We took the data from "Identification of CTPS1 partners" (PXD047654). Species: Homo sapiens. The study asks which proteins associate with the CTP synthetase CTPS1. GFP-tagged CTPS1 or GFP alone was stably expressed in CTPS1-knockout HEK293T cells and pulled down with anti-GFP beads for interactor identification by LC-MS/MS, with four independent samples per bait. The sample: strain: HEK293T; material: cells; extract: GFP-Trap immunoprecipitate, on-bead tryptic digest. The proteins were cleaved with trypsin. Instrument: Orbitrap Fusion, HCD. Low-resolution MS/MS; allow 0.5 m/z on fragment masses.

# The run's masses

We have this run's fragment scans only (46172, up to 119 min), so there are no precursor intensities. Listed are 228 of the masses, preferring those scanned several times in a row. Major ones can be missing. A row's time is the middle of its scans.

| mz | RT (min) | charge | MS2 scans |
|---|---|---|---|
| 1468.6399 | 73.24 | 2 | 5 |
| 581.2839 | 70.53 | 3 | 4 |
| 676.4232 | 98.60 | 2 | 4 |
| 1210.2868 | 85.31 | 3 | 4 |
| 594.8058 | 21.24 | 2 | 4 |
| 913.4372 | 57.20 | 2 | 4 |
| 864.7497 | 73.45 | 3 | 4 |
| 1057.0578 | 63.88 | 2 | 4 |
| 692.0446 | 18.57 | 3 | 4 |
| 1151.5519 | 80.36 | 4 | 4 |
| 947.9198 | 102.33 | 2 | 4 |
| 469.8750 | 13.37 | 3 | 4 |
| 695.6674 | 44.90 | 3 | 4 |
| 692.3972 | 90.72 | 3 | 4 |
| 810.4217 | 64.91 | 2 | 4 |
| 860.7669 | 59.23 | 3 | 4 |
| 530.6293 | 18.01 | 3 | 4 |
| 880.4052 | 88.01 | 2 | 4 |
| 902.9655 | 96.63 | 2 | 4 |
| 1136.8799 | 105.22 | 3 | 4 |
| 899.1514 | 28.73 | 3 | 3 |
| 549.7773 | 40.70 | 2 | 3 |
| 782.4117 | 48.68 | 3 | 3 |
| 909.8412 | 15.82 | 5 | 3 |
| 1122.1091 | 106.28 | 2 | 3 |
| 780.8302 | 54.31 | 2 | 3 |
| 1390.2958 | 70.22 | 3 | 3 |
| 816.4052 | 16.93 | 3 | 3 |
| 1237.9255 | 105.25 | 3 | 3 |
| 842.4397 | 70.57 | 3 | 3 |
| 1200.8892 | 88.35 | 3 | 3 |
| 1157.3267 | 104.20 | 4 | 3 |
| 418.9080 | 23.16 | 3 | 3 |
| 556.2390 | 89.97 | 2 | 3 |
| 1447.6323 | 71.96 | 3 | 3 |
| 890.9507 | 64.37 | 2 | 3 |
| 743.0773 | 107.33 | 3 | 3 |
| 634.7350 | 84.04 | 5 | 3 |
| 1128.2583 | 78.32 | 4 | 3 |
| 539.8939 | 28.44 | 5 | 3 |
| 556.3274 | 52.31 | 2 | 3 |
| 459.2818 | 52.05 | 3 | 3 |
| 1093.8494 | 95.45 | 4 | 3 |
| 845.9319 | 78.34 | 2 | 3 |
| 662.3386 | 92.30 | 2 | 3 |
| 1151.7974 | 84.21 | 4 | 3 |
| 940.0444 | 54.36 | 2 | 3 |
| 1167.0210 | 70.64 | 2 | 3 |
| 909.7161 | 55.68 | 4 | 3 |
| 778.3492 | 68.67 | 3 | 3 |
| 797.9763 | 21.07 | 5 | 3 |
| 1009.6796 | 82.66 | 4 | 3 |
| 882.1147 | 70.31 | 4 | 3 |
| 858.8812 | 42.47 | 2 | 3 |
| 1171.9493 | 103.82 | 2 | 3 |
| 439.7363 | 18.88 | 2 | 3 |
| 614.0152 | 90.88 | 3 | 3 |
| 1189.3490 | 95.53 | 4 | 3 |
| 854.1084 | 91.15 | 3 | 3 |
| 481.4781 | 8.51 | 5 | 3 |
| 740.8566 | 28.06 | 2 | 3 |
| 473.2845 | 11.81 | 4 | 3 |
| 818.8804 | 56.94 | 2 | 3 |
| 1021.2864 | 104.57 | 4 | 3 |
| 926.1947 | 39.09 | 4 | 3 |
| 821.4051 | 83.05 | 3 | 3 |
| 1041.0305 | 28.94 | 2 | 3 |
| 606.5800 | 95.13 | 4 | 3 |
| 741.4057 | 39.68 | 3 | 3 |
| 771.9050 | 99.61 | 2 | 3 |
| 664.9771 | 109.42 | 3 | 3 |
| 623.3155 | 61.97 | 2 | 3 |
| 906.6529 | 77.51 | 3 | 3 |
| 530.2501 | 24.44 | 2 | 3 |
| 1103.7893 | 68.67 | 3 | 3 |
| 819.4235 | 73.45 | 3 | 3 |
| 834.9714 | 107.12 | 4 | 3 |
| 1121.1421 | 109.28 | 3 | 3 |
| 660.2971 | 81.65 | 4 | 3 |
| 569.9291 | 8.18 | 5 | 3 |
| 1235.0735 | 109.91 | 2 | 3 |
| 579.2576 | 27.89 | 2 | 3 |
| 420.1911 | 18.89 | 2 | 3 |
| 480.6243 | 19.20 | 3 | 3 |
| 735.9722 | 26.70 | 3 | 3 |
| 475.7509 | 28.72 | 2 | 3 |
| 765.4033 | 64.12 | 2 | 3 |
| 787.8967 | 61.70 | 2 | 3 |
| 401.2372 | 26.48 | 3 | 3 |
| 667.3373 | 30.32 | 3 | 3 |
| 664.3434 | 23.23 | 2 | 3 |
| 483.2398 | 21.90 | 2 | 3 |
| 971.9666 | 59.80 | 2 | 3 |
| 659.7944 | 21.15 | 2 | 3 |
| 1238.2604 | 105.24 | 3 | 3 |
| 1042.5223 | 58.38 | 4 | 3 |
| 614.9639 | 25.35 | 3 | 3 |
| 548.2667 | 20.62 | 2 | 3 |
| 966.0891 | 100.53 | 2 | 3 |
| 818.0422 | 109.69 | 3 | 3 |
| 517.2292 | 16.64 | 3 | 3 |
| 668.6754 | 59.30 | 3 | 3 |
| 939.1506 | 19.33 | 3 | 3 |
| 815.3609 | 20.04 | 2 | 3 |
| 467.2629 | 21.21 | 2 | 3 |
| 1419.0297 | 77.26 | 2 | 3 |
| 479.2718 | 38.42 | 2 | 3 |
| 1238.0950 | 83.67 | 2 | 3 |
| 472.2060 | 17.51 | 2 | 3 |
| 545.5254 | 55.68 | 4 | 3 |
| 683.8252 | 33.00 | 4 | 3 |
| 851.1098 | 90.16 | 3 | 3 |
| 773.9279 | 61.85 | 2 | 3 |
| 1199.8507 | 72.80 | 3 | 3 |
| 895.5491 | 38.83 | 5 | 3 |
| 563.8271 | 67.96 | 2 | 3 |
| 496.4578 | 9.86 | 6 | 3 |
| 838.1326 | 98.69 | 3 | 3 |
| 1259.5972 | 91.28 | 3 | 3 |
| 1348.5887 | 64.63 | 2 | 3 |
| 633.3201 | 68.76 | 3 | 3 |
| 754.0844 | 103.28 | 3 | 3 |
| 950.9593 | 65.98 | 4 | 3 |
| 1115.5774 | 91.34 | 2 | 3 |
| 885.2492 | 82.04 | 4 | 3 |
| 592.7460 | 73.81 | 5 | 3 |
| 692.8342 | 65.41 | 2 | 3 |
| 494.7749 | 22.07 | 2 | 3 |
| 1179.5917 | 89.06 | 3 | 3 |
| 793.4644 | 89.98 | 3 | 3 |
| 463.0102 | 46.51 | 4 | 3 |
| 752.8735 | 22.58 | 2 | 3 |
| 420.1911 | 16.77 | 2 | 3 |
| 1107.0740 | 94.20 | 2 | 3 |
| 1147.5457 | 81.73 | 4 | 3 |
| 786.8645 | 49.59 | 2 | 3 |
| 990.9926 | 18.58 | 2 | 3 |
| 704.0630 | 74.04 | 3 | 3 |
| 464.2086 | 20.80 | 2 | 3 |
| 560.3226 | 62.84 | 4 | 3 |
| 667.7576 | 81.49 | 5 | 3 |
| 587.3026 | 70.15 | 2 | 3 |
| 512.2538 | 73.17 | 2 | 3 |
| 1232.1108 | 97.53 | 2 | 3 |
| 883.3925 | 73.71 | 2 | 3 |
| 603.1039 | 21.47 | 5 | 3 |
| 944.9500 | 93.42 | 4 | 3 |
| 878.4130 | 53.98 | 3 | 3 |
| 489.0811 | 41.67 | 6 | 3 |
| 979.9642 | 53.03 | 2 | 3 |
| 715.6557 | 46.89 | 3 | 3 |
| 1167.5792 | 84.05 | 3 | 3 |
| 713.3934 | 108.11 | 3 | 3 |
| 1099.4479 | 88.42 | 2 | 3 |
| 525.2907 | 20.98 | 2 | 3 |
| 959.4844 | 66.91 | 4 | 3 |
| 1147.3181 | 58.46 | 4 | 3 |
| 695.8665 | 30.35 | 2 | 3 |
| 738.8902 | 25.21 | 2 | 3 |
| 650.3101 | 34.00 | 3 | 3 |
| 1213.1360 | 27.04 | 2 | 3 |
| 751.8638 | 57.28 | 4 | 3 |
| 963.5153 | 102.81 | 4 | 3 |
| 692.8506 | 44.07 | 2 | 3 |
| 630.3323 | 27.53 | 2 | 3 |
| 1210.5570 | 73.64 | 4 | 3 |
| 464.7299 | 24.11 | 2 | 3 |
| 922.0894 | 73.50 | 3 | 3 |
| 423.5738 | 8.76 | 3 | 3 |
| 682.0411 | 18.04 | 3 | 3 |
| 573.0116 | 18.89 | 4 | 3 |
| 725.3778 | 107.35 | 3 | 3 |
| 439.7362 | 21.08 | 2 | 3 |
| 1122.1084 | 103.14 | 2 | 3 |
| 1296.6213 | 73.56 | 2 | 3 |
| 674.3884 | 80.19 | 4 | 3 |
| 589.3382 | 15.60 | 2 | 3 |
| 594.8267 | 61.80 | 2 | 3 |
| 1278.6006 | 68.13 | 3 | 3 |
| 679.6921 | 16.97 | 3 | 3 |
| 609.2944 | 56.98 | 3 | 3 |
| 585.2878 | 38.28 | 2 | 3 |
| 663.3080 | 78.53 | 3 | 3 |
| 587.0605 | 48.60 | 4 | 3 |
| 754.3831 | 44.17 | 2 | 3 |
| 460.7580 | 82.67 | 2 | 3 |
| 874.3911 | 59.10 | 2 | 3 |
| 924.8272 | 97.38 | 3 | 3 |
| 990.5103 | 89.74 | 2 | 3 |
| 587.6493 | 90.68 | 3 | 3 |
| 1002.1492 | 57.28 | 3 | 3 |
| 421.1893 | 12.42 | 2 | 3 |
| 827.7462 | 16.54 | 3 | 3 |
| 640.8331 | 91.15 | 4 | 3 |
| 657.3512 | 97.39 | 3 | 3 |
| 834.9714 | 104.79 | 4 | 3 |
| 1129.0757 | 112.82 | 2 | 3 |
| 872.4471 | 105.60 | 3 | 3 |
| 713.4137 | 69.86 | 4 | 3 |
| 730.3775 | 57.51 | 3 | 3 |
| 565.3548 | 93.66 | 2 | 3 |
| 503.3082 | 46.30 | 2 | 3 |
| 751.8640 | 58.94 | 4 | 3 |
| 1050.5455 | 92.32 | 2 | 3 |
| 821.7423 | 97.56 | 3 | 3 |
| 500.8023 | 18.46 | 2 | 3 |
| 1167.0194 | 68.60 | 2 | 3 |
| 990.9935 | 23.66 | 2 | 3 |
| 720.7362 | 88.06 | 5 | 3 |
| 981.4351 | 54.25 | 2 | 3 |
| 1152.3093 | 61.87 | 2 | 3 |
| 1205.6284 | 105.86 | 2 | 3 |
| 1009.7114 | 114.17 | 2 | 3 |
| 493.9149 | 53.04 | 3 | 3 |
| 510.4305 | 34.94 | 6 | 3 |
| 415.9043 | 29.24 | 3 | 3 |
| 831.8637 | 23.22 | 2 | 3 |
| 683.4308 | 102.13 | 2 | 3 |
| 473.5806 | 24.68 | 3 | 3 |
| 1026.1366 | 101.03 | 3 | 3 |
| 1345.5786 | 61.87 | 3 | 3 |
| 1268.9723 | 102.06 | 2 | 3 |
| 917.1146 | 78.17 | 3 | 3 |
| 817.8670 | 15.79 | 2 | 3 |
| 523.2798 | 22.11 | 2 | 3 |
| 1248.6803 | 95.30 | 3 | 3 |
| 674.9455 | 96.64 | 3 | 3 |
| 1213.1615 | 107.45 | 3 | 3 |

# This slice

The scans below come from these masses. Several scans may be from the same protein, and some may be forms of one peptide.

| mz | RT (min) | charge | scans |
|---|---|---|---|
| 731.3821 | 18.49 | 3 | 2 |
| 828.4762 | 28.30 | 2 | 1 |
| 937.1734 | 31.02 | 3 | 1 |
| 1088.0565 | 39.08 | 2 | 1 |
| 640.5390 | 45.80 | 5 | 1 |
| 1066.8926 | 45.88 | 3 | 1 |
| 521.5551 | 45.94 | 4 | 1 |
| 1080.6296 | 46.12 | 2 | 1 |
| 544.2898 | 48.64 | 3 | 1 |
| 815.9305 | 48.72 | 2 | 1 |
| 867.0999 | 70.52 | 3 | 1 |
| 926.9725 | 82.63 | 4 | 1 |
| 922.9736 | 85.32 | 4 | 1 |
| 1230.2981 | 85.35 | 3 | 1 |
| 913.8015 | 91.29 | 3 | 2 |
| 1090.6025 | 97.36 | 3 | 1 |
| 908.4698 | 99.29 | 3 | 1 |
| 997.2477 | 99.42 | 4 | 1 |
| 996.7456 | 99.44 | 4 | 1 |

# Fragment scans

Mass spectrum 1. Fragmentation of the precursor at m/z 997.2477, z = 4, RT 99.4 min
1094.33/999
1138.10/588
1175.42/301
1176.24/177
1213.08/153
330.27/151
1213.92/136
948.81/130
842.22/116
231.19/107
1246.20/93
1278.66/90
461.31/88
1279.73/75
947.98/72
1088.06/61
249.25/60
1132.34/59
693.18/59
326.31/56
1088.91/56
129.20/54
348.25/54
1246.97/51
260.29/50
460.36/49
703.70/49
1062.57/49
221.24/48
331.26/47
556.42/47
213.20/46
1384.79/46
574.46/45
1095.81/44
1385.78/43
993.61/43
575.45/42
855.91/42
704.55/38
Peak assignments: y2+ +LK at 260.29 | y4+ +AE at 460.36 | y9+ at 1062.57 | y11+ +SE at 1278.66 | y14++ +LYK at 842.22 | y16++ +PD at 947.98 | y32+++ at 1213.08 | b2+ +FT at 249.25 | b3+ +V at 348.25 | b4+ +L at 461.31 | b5+ +L at 574.46 | y1-H2O+ at 129.20 | b3-H2O+ at 330.27 | b5-H2O+ at 556.42 | a2+ at 221.24 | y11+ M+1 at 1279.73
Peptide: FTVLLMPNGPMRITSGPFEPDLYKSEMEVQDAELK with an M+3 precursor (60%); FTVLLMPN(deam)GPMRITSGPFEPDLYKSEMEVQDAELK with an M+2 precursor (30%)
Either deamidation, or the instrument picked a heavier isotope.
Protein: Proliferation-associated protein 2G4 (PA2G4, Q9UQ80)

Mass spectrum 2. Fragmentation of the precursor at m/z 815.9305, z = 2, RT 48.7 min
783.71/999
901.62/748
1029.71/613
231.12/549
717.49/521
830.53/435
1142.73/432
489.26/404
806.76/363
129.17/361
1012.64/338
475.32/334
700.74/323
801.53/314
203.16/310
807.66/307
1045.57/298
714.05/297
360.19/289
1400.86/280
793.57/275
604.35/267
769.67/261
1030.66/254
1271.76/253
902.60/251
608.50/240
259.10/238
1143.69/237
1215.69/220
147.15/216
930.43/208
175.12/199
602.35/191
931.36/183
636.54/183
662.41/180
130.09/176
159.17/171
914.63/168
Peak assignments: y1+ +K at 147.15 | y4+ +AKE at 475.32 | y5+ +E at 604.35 | y6+ +L at 717.49 | y7+ +I at 830.53 | y8+ +A at 901.62 | y9+ +Q at 1029.71 | y10+ +L at 1142.73 | y11+ +E at 1271.76 | y11++ at 636.54 | y12+ +E at 1400.86 | y12++ at 700.74 | b2+ +TE at 231.12 | b3+ +E at 360.19 | b4+ +E at 489.26 | b5+ +L at 602.35 | b7+ +QA at 801.53 | b8+ +I at 914.63 | y1-H2O+ at 129.17 | y2-NH3+ at 259.10 | y9-NH3+ at 1012.64 | a2+ at 203.16 | p-H2O++ at 806.76 | y8+ M+1 at 902.60 | y9+ M+1 at 1030.66 | y10+ M+1 at 1143.69
Peptide: TEEELQAILEAKEK (99%)
Protein: Suppressor of SWI4 1 homolog (PPAN, Q9NQ55)

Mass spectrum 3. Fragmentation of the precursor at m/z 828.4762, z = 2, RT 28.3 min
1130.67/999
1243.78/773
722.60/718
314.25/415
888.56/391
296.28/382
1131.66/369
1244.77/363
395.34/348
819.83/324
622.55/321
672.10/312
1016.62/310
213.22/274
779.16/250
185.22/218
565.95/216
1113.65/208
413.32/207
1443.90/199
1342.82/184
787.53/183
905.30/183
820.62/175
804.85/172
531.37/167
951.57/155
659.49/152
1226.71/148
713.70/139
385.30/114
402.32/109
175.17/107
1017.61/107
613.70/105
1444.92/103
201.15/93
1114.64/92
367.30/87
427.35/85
Peak assignments: y1+ +R at 175.17 | y3+ +NL at 402.32 | y4+ +E at 531.37 | y5+ +K at 659.49 | y6+ +Q at 787.53 | y7+ +T at 888.56 | y8+ +Q at 1016.62 | y9+ +N at 1130.67 | y9++ at 565.95 | y10+ +I at 1243.78 | y11+ +V at 1342.82 | y11++ at 672.10 | y12+ +T at 1443.90 | y12++ at 722.60 | y13++ +L at 779.16 | b2+ +VL at 213.22 | b3+ +T at 314.25 | b4+ +V at 413.32 | y9-NH3+ at 1113.65 | y10-NH3+ at 1226.71 | y12-H2O++ at 713.70 | b3-H2O+ at 296.28 | b4-H2O+ at 395.34 | a2+ at 185.22 | a4+ or y3-NH3+ at 385.30 | y10++ or b6-H2O+ at 622.55 | p-H2O++ at 819.83 | y8+ M+1 at 1017.61 | y9-NH3+ M+1 at 1114.64 | y9+ M+1 at 1131.66 | y10+ M+1 at 1244.77 | y12+ M+1 at 1444.92
Peptide: VLTVINQTQKENLR (99%)
Protein: Large ribosomal subunit protein uL29 (RPL35, P42766)

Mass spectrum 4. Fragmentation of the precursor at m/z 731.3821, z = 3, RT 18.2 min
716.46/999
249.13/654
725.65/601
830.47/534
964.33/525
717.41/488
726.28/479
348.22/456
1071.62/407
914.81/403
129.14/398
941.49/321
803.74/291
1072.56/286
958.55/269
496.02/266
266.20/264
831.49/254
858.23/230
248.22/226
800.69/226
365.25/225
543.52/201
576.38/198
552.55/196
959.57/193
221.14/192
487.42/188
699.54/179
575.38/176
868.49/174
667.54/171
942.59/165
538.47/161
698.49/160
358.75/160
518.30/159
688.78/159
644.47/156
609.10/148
Peak assignments: y4+ at 518.30 | y6+ +PT at 716.46 | y6++ at 358.75 | y7+ +N at 830.47 | y8+ +Q at 958.55 | y9+ +I at 1071.62 | y14++ at 800.69 | y15++ +D at 858.23 | y16++ +I at 914.81 | y17++ +V at 964.33 | y18+++ +H at 688.78 | b2+ +QH at 266.20 | b3+ +V at 365.25 | y1-H2O+ at 129.14 | y8-NH3+ at 941.49 | b2-H2O+ at 248.22 | b2-NH3+ at 249.13 | b3-NH3+ at 348.22 | b5-H2O+ at 575.38 | b5-NH3+ at 576.38 | b9-H2O++ at 496.02 | b10-H2O++ at 552.55 | b11-H2O++ at 609.10 | y12-H2O++ or y6-H2O+ at 698.49 | p-H2O+++ at 725.65 | y6+ M+1 at 717.41 | y7+ M+1 at 831.49 | y8-NH3+ M+1 at 942.59 | y9+ M+1 at 1072.56
Peptide: QHVIDGEKTIIQNPTDQQK (99%)
Protein: Proliferation-associated protein 2G4 (PA2G4, Q9UQ80)

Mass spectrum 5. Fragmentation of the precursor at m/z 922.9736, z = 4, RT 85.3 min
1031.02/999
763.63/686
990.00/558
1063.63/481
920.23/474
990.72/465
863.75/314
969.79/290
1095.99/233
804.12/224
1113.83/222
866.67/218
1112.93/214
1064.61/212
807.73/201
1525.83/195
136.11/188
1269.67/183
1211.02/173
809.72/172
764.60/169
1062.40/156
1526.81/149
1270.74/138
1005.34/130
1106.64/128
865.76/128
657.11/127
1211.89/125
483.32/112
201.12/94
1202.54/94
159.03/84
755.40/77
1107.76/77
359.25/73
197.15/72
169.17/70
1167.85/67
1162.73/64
Peak assignments: y13+ at 1525.83 | y13++ at 763.63 | y15++ +TV at 863.75 | y16++ +I at 920.23 | y17++ +V at 969.79 | y18++ +A at 1005.34 | y19++ +N at 1062.40 | y20++ +T at 1112.93 | y22++ +PV at 1211.02 | y22+++ at 807.73 | y29+++ at 1063.63 | b10+ at 1106.64 | b11+ +Y at 1269.67 | y27-H2O+++ at 990.72 | b7-H2O+ at 755.40 | immonium Y at 136.11 | b10+ M+1 at 1107.76 | b11+ M+1 at 1270.74 | y13+ M+1 at 1526.81
Peptide: MKEIAEAYLGYPVTNAVITVPAYFNDSQRQATK (90%)
Protein: Heat shock 70 kDa protein 1A (HSPA1A, P0DMV8)

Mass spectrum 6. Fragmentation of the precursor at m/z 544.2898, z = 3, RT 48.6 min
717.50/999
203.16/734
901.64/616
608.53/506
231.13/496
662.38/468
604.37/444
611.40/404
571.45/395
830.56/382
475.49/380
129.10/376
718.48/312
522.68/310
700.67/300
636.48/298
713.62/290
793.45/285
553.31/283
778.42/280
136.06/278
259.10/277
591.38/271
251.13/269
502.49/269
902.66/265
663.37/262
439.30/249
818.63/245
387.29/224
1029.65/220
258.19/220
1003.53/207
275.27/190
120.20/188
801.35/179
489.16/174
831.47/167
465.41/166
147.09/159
Same neutral mass as scan 2, at another charge and at about the same time. The peaks in common include scan 2's y4+, y5+, y6+, y7+, y8+, y9+, y11++ and y12++.
Peak assignments: y1+ +K at 147.09 | y4+ +AKE at 475.49 | y5+ +E at 604.37 | y6+ +L at 717.50 | y7+ +I at 830.56 | y8+ +A at 901.64 | y9+ +Q at 1029.65 | y11++ +EL at 636.48 | y12++ +E at 700.67 | b2+ +TE at 231.13 | b4+ +EE at 489.16 | b7+ +LQA at 801.35 | y1-H2O+ at 129.10 | y2-H2O+ at 258.19 | y2-NH3+ at 259.10 | y3-NH3+ at 387.29 | a2+ at 203.16 | y6+ M+1 at 718.48 | y7+ M+1 at 831.47 | y8+ M+1 at 902.66
Peptide: TEEELQAILEAKEK (99%)
Protein: Suppressor of SWI4 1 homolog (PPAN, Q9NQ55)

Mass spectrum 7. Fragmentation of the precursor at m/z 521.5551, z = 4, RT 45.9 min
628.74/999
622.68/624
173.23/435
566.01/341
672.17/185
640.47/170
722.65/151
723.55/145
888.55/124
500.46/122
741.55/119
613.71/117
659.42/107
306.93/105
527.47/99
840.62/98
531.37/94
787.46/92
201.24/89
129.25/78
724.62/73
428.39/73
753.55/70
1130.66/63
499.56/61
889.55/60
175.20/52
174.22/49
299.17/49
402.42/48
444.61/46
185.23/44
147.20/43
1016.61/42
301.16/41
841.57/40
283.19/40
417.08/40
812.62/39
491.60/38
Against scan 3, this peptide measures about 427.25 Da heavier. Shared peaks include that scan's y5+, y6+, y7+, y8+, y9+, y9++, y11++ and y12++. Moved by the same mass: that scan's b2+ to 640.47 (b6+ here), b3+ to 741.55 (b7+ here), b4+ to 840.62 (b8+ here).
Peak assignments: y1+ +R at 175.20 | y3+ +NL at 402.42 | y4+ +E at 531.37 | y5+ +K at 659.42 | y6+ +Q at 787.46 | y7+ +T at 888.55 | y8+ +Q at 1016.61 | y9+ +N at 1130.66 | y9++ at 566.01 | y10++ +I at 622.68 | y11++ +V at 672.17 | y12++ +T at 722.65 | y16+++ at 628.74 | b2+ +SI at 201.24 | b4+ +AR at 428.39 | b5+ +V at 527.47 | b6+ +L at 640.47 | b7+ +T at 741.55 | b8+ +V at 840.62 | a2+ at 173.23 | a8+ at 812.62 | y10-H2O++ or y10-NH3++ at 613.71
Peptide: SIARVLTVINQTQKENLR (99%)
Protein: Large ribosomal subunit protein uL29 (RPL35, P42766)

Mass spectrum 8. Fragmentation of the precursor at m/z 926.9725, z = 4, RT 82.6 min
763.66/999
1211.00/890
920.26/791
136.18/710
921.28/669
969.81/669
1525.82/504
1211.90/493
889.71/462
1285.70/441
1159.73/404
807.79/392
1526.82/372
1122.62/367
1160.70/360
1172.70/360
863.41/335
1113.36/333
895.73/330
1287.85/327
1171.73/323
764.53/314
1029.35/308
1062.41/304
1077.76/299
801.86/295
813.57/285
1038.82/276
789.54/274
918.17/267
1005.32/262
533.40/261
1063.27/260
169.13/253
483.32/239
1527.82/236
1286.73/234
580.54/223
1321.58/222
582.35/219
Against scan 5, the neutral mass is about 16.00 Da heavier. Recurring here: scan 5's y13++, y15++, y16++, y17++, y18++, y19++, y22++ and y22+++. Moved by the same mass: scan 5's b10+ to 1122.62, b11+ to 1285.70.
Peak assignments: y13+ at 1525.82 | y13++ at 763.66 | y15++ +TV at 863.41 | y16++ +I at 920.26 | y17++ +V at 969.81 | y18++ +A at 1005.32 | y19++ +N at 1062.41 | y22++ +PVT at 1211.00 | y22+++ at 807.79 | b7+ at 789.54 | b9++ +YL at 533.40 | b10+ +G at 1122.62 | b11+ +Y at 1285.70 | y22-H2O+++ or y22-NH3+++ at 801.86 | immonium Y at 136.18 | b11+ M+1 at 1286.73 | y13+ M+1 at 1526.82
Peptide: M(ox)KEIAEAYLGYPVTNAVITVPAYFNDSQRQATK (90%)
Protein: Heat shock 70 kDa protein 1A (HSPA1A, P0DMV8)

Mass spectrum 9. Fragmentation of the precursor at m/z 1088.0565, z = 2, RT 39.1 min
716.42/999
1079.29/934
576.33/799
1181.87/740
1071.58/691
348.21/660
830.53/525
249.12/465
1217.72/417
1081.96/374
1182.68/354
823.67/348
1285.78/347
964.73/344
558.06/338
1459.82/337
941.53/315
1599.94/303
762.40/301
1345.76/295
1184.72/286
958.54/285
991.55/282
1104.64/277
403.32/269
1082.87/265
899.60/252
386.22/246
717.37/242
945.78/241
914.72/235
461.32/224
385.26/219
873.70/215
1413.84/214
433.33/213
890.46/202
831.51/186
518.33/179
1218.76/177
Relative to scan 4, this peptide measures about 17.03 Da lighter. Shared peaks include that scan's y4+, y6+, y7+, y8+, y9+ and y16++. Moved by the same mass: that scan's b2+ to 249.12, b3+ to 348.21.
Peak assignments: y3+ +QQK at 403.32 | y4+ +D at 518.33 | y6+ +PT at 716.42 | y7+ +N at 830.53 | y8+ +Q at 958.54 | y9+ +I at 1071.58 | y10+ +I at 1184.72 | y11+ +T at 1285.78 | y12+ +K at 1413.84 | y14+ +GE at 1599.94 | y16++ +ID at 914.72 | b2+ +(pyro)-QH at 249.12 | b3+ +V at 348.21 | b4+ +I at 461.32 | b5+ +D at 576.33 | b7+ +GE at 762.40 | b8+ +K at 890.46 | b9+ +T at 991.55 | b10+ +I at 1104.64 | b11+ +I at 1217.72 | b12+ +Q at 1345.76 | b13+ +N at 1459.82 | y3-H2O+ at 385.26 | y3-NH3+ at 386.22 | y8-NH3+ at 941.53 | a4+ at 433.33 | p-H2O++ at 1079.29 | y6+ M+1 at 717.37 | y7+ M+1 at 831.51 | b11+ M+1 at 1218.76
Peptide: (pyro)-QHVIDGEKTIIQNPTDQQK (99%)
Protein: Proliferation-associated protein 2G4 (PA2G4, Q9UQ80)

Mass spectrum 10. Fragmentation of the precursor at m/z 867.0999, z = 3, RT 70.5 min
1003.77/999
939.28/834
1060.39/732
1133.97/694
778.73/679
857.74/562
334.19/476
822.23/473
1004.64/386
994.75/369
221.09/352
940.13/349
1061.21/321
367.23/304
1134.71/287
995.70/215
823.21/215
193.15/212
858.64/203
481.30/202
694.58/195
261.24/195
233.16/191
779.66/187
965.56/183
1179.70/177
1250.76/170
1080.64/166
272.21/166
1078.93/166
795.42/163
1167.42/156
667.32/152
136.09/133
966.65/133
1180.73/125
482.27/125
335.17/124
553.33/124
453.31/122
Peak assignments: y3+ +GYK at 367.23 | y4+ +D at 482.27 | y5+ +A at 553.33 | y6+ +N at 667.32 | y7+ +K at 795.42 | y9+ +AV at 965.56 | y10+ +D at 1080.64 | y11+ +V at 1179.70 | y12+ +A at 1250.76 | y13++ +H at 694.58 | y15++ +PA at 778.73 | y16++ +S at 822.23 | y17++ +A at 857.74 | y18++ +Y at 939.28 | y19++ +E at 1003.77 | y20++ +L at 1060.39 | y21++ +F at 1133.97 | b2+ +GY at 221.09 | b3+ +I at 334.19 | b4+ +F at 481.30 | a2+ at 193.15 | a4+ at 453.31 | immonium Y at 136.09 | y9+ M+1 at 966.65 | y11+ M+1 at 1180.73
Peptide: GYIFLEYASPAHAVDAVKNADGYK (99%)
Protein: Eukaryotic translation initiation factor 3 subunit B (EIF3B, P55884)

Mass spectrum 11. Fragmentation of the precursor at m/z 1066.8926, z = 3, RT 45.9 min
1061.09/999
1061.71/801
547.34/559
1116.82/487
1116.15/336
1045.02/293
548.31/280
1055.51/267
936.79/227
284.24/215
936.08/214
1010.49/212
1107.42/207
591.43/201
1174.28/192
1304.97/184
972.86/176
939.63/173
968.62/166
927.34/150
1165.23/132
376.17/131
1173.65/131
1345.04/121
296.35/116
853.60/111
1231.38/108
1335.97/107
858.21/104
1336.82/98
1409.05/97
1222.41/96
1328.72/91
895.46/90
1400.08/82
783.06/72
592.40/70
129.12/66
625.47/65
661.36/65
Peak assignments: y4+ at 591.43 | y4++ at 296.35 | y15++ at 858.21 | y16++ +R at 936.08 | y20++ at 1116.15 | y21++ +D at 1173.65 | y22++ +D at 1231.38 | y24++ +NI at 1345.04 | y25++ +K at 1409.05 | y25+++ at 939.63 | y26+++ +V at 972.86 | y27+++ +I at 1010.49 | b3+ +AVI at 284.24 | b6+ +VKN at 625.47 | b8+ +ID at 853.60 | b9+ +D at 968.62 | b13+ at 1328.72 | b25++ at 1304.97 | y16-H2O++ at 927.34 | y22-H2O++ at 1222.41 | y24-H2O++ at 1335.97 | p-H2O+++ at 1061.09 | y4+ M+1 at 592.40
Peptide: AVIVKNIDDGTSDRPYSHALVAGIDRYPR (90%)
Protein: Large ribosomal subunit protein eL27 (RPL27, P61353)

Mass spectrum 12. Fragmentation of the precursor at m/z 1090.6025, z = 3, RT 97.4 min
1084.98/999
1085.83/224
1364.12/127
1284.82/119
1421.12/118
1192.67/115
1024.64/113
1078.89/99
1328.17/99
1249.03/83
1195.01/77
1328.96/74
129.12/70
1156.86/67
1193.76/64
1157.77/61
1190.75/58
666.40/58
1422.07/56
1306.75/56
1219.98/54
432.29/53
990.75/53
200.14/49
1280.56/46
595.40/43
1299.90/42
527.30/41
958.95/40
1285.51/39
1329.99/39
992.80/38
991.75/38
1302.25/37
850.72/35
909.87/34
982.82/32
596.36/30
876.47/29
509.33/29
Peak assignments: y4+ at 432.29 | y5+ +Y at 595.40 | y6+ +A at 666.40 | y8+ +AI at 850.72 | y10+ +AA at 992.80 | y12+ +PT at 1190.75 | y22++ at 1156.86 | y23++ +A at 1192.67 | y24++ +I at 1249.03 | y26++ +GT at 1328.17 | y28++ +DA at 1421.12 | b2+ +QA at 200.14 | b26++ at 1302.25 | y1-H2O+ at 129.12 | b5-NH3+ at 527.30
Peptide: QATKDAGTIAGLNVLRIINEPTAAAIAYGLDK with an M+1 precursor (80%); QATKDAGTIAGLNVLRIIN(deam)EPTAAAIAYGLDK (5%); another sequence or form (15%)
Either deamidation, or the instrument picked a heavier isotope.
Protein: Heat shock cognate 71 kDa protein (HSPA8, P11142)

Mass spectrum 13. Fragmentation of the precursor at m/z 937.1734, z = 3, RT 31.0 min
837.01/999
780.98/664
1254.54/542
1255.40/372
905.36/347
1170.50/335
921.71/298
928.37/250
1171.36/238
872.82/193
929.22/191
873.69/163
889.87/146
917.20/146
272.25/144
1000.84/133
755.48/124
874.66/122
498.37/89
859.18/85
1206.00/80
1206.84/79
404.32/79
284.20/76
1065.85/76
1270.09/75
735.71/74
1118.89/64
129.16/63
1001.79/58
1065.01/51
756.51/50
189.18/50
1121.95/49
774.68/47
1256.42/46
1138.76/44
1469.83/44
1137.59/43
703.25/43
Peak assignments: y2+ +PR at 272.25 | y4+ +PE at 498.37 | y6+ +KE at 755.48 | y15++ at 872.82 | y17++ +KQ at 1000.84 | y18++ +E at 1065.01 | y19++ +L at 1121.95 | y20++ +P at 1170.50 | y21++ +A at 1206.00 | y22++ +P at 1254.54 | b2+ +TS at 189.18 | b10+ at 1065.85 | y16-NH3++ at 928.37 | y6+ M+1 at 756.51
Peptide: TSIPAPLEKQPNQPLRPADKEPEPR with an M+1 precursor (98%)
Protein: RNA-binding protein 6 (RBM6, P78332)

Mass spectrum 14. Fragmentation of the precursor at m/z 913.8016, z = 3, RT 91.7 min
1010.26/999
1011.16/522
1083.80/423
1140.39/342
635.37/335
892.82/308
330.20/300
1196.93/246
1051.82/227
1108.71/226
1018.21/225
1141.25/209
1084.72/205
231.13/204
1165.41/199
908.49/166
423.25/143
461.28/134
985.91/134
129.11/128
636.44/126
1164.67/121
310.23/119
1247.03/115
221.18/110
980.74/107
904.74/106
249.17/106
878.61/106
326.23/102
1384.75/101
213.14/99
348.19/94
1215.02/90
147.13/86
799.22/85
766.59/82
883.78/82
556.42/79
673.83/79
Peak assignments: y1+ +K at 147.13 | y2+ +Y at 310.23 | y3+ +L at 423.25 | y5+ +PD at 635.37 | y16++ at 904.74 | y18++ +PN at 1010.26 | y18+++ at 673.83 | y19++ +M(ox) at 1083.80 | y20++ +L at 1140.39 | y21++ +L at 1196.93 | b2+ +FT at 249.17 | b3+ +V at 348.19 | b4+ +L at 461.28 | y1-H2O+ at 129.11 | b3-H2O+ at 330.20 | b5-H2O+ at 556.42 | a2+ at 221.18 | b2-H2O+ or b4++ at 231.13 | y5+ M+1 at 636.44
Peptide: FTVLLM(ox)PNGPMRITSGPFEPDLYK (45%); FTVLLMPNGPM(ox)RITSGPFEPDLYK (45%)
The fragments leave the site open.
Protein: Proliferation-associated protein 2G4 (PA2G4, Q9UQ80)

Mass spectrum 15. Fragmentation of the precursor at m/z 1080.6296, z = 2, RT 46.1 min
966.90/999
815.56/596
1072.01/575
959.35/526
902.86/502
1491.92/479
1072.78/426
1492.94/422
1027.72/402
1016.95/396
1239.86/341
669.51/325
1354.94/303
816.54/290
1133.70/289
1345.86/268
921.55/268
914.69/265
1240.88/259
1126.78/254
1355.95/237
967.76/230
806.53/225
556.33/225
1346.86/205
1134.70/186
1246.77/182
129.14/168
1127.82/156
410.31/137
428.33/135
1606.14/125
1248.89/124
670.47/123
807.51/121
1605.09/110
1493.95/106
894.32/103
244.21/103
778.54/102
Peak assignments: y2+ +PK at 244.21 | y8+ at 815.56 | y9+ +V at 914.69 | y10+ +L at 1027.72 | y11+ +V at 1126.78 | y12+ +L at 1239.86 | y13+ +D at 1354.94 | y14+ +H at 1491.92 | y15+ +I at 1605.09 | y18++ +KAQ at 966.90 | b4+ at 428.33 | b5+ +Q at 556.33 | b6+ +I at 669.51 | b7+ +H at 806.53 | b8+ +D at 921.55 | b10+ +LV at 1133.70 | b11+ +L at 1246.77 | b12+ +V at 1345.86 | b18++ at 959.35 | y1-H2O+ at 129.14 | b4-H2O+ at 410.31 | a7+ at 778.54 | y17++ or b17++ at 902.86 | p-H2O++ at 1072.01 | b6+ M+1 at 670.47 | b7+ M+1 at 807.51 | y8+ M+1 at 816.54 | y11+ M+1 at 1127.82 | b10+ M+1 at 1134.70 | y12+ M+1 at 1240.88 | b12+ M+1 at 1346.86 | y13+ M+1 at 1355.95 | y14+ M+1 at 1492.94 | y15+ M+1 at 1606.14
Peptide: LDKAQIHDLVLVGGSTRIPK (99%)
Protein: Heat shock 70 kDa protein 1A (HSPA1A, P0DMV8)

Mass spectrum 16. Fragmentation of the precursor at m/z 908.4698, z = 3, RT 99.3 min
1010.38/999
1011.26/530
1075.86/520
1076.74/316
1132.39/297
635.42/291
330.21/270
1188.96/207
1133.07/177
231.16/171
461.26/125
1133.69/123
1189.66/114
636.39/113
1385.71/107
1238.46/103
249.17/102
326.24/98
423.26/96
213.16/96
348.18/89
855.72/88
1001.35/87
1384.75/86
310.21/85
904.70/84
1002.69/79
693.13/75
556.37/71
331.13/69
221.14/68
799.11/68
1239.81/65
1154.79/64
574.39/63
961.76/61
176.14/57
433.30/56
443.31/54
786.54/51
Peak assignments: y2+ +YK at 310.21 | y3+ +L at 423.26 | y5+ +PD at 635.42 | y16++ at 904.70 | y17++ +N at 961.76 | y18++ +P at 1010.38 | y19++ +M at 1075.86 | y20++ +L at 1132.39 | y21++ +L at 1188.96 | y22++ +V at 1238.46 | b2+ +FT at 249.17 | b3+ +V at 348.18 | b4+ +L at 461.26 | b5+ +L at 574.39 | b14++ at 786.54 | b2-H2O+ at 231.16 | b3-H2O+ at 330.21 | b4-H2O+ at 443.31 | b5-H2O+ at 556.37 | a2+ at 221.14 | a4+ at 433.30 | y5+ M+1 at 636.39
Peptide: FTVLLMPNGPMRITSGPFEPDLYK (90%)
Protein: Proliferation-associated protein 2G4 (PA2G4, Q9UQ80)

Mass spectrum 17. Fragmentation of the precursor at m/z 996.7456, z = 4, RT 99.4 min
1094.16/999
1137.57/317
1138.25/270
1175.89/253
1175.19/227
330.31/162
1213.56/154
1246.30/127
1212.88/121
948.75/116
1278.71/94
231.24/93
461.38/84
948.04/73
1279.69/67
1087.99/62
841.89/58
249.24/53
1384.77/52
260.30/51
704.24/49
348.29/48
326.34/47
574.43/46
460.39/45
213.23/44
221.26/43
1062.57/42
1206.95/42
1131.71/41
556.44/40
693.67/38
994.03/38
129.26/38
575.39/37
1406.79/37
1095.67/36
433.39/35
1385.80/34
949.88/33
Peak assignments: y2+ +LK at 260.30 | y4+ +AE at 460.39 | y9+ at 1062.57 | y11+ +SE at 1278.71 | y12+ +K at 1406.79 | y16++ at 948.04 | y33+++ at 1246.30 | b2+ +FT at 249.24 | b3+ +V at 348.29 | b4+ +L at 461.38 | b5+ +L at 574.43 | b20++ at 1094.16 | b31+++ at 1175.89 | y1-H2O+ at 129.26 | b3-H2O+ at 330.31 | b5-H2O+ at 556.44 | a2+ at 221.26 | a4+ at 433.39 | b30+++ or y30+++ at 1137.57 | y11+ M+1 at 1279.69
Peptide: FTVLLMPN(deam)GPMRITSGPFEPDLYKSEMEVQDAELK (35%); FTVLLMPNGPMRITSGPFEPDLYKSEMEVQDAELK with an M+1 precursor (35%); another sequence or form (30%)
Either deamidation, or the instrument picked a heavier isotope.
Protein: Proliferation-associated protein 2G4 (PA2G4, Q9UQ80), if the peptide is right

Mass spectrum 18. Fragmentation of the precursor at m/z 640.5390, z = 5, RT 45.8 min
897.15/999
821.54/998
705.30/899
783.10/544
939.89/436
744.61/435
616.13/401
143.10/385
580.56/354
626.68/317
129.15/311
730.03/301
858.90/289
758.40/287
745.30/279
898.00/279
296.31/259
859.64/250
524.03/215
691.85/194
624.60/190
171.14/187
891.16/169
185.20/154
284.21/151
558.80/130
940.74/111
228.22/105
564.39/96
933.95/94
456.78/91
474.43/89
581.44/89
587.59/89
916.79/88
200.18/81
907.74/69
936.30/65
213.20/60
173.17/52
Same neutral mass as scan 11, in a different charge state and at about the same time. Recurring here: scan 11's b3+, y4++, y16++ and y25+++.
Peak assignments: y4++ at 296.31 | y8++ at 474.43 | y9++ +V at 524.03 | y10++ +L at 580.56 | y11++ +A at 616.13 | y16++ at 936.30 | y16+++ at 624.60 | y18+++ +SD at 691.85 | y20+++ +GT at 744.61 | y22+++ +DD at 821.54 | y23+++ +I at 858.90 | y24+++ +N at 897.15 | y25+++ +K at 939.89 | b2+ +AV at 171.14 | b3+ +I at 284.21 | b17++ at 916.79 | b17-H2O++ at 907.74 | a2+ at 143.10
Peptide: AVIVKNIDDGTSDRPYSHALVAGIDRYPR (99%)
Protein: Large ribosomal subunit protein eL27 (RPL27, P61353)

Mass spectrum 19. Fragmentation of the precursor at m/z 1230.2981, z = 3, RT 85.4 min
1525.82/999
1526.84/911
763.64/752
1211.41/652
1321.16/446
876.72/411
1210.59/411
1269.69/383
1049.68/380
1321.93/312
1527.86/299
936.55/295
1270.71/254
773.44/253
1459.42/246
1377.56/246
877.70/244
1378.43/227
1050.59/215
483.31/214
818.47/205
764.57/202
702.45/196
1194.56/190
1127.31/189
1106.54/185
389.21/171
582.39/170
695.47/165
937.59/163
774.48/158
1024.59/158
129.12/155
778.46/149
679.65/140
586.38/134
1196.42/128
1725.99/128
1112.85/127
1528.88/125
Same neutral mass as scan 5, at another charge and at about the same time. Recurring here: that scan's b10+, b11+, y13+, y13++, y20++ and y22++.
Peak assignments: y7+ at 818.47 | y10+ +FND at 1194.56 | y11++ +Y at 679.65 | y13+ +PA at 1525.82 | y13++ at 763.64 | y15+ +TV at 1725.99 | y20++ at 1112.85 | y22++ +PV at 1210.59 | y24++ +GY at 1321.16 | y25++ +L at 1377.56 | b3+ +MKE at 389.21 | b6+ +IAE at 702.45 | b7+ +A at 773.44 | b8+ +Y at 936.55 | b9+ +L at 1049.68 | b10+ +G at 1106.54 | b11+ +Y at 1269.69 | b16++ at 876.72 | y1-H2O+ at 129.12 | y5-NH3+ at 586.38 | b7+ M+1 at 774.48 | b8+ M+1 at 937.59 | b9+ M+1 at 1050.59 | b11+ M+1 at 1270.71 | y13+ M+1 at 1526.84
Peptide: MKEIAEAYLGYPVTNAVITVPAYFNDSQRQATK (99%)
Protein: Heat shock 70 kDa protein 1A (HSPA1A, P0DMV8)

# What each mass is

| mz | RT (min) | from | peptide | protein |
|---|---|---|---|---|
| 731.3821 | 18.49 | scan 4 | QHVIDGEKTIIQNPTDQQK | PA2G4 |
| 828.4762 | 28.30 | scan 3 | VLTVINQTQKENLR | RPL35 |
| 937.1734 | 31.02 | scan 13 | TSIPAPLEKQPNQPLRPADKEPEPR with an M+1 precursor | RBM6 |
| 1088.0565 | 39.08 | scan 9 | (pyro)-QHVIDGEKTIIQNPTDQQK | PA2G4 |
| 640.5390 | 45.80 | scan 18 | AVIVKNIDDGTSDRPYSHALVAGIDRYPR | RPL27 |
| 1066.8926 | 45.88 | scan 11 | AVIVKNIDDGTSDRPYSHALVAGIDRYPR | RPL27 |
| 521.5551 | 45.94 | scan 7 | SIARVLTVINQTQKENLR | RPL35 |
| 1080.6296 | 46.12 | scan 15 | LDKAQIHDLVLVGGSTRIPK | HSPA1A |
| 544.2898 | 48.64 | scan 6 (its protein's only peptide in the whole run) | TEEELQAILEAKEK | PPAN (rests on one peptide) |
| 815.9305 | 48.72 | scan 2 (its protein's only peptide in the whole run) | TEEELQAILEAKEK | PPAN (rests on one peptide) |
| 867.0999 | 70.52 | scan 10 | GYIFLEYASPAHAVDAVKNADGYK | EIF3B |
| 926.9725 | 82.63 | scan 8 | M(ox)KEIAEAYLGYPVTNAVITVPAYFNDSQRQATK | HSPA1A |
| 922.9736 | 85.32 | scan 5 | MKEIAEAYLGYPVTNAVITVPAYFNDSQRQATK | HSPA1A |
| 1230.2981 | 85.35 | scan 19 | MKEIAEAYLGYPVTNAVITVPAYFNDSQRQATK | HSPA1A |
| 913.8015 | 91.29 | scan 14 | FTVLLM(ox)PNGPMRITSGPFEPDLYK (site uncertain) | PA2G4 |
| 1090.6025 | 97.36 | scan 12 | QATKDAGTIAGLNVLRIINEPTAAAIAYGLDK with an M+1 precursor (uncertain) | HSPA8 |
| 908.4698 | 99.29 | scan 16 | FTVLLMPNGPMRITSGPFEPDLYK | PA2G4 |
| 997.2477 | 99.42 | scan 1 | FTVLLMPNGPMRITSGPFEPDLYKSEMEVQDAELK with an M+3 precursor (uncertain) | PA2G4 |
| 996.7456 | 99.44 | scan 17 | FTVLLMPN(deam)GPMRITSGPFEPDLYKSEMEVQDAELK (only a guess) | PA2G4, if the peptide is right |

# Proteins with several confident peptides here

- Scans 1, 4, 9, 14 and 16: 3 peptides of Proliferation-associated protein 2G4 (PA2G4, Q9UQ80). These scans cover residues 192-210 and 321-355 of its 394 residues. Scan 17 may belong here too.
- Scans 3 and 7: 2 peptides of Large ribosomal subunit protein uL29 (RPL35, P42766). These scans cover residues 53-70 of its 123 residues.
- Scans 5, 8, 15 and 19: 2 peptides of Heat shock 70 kDa protein 1A (HSPA1A, P0DMV8). These scans cover residues 127-159 and 326-345 of its 641 residues.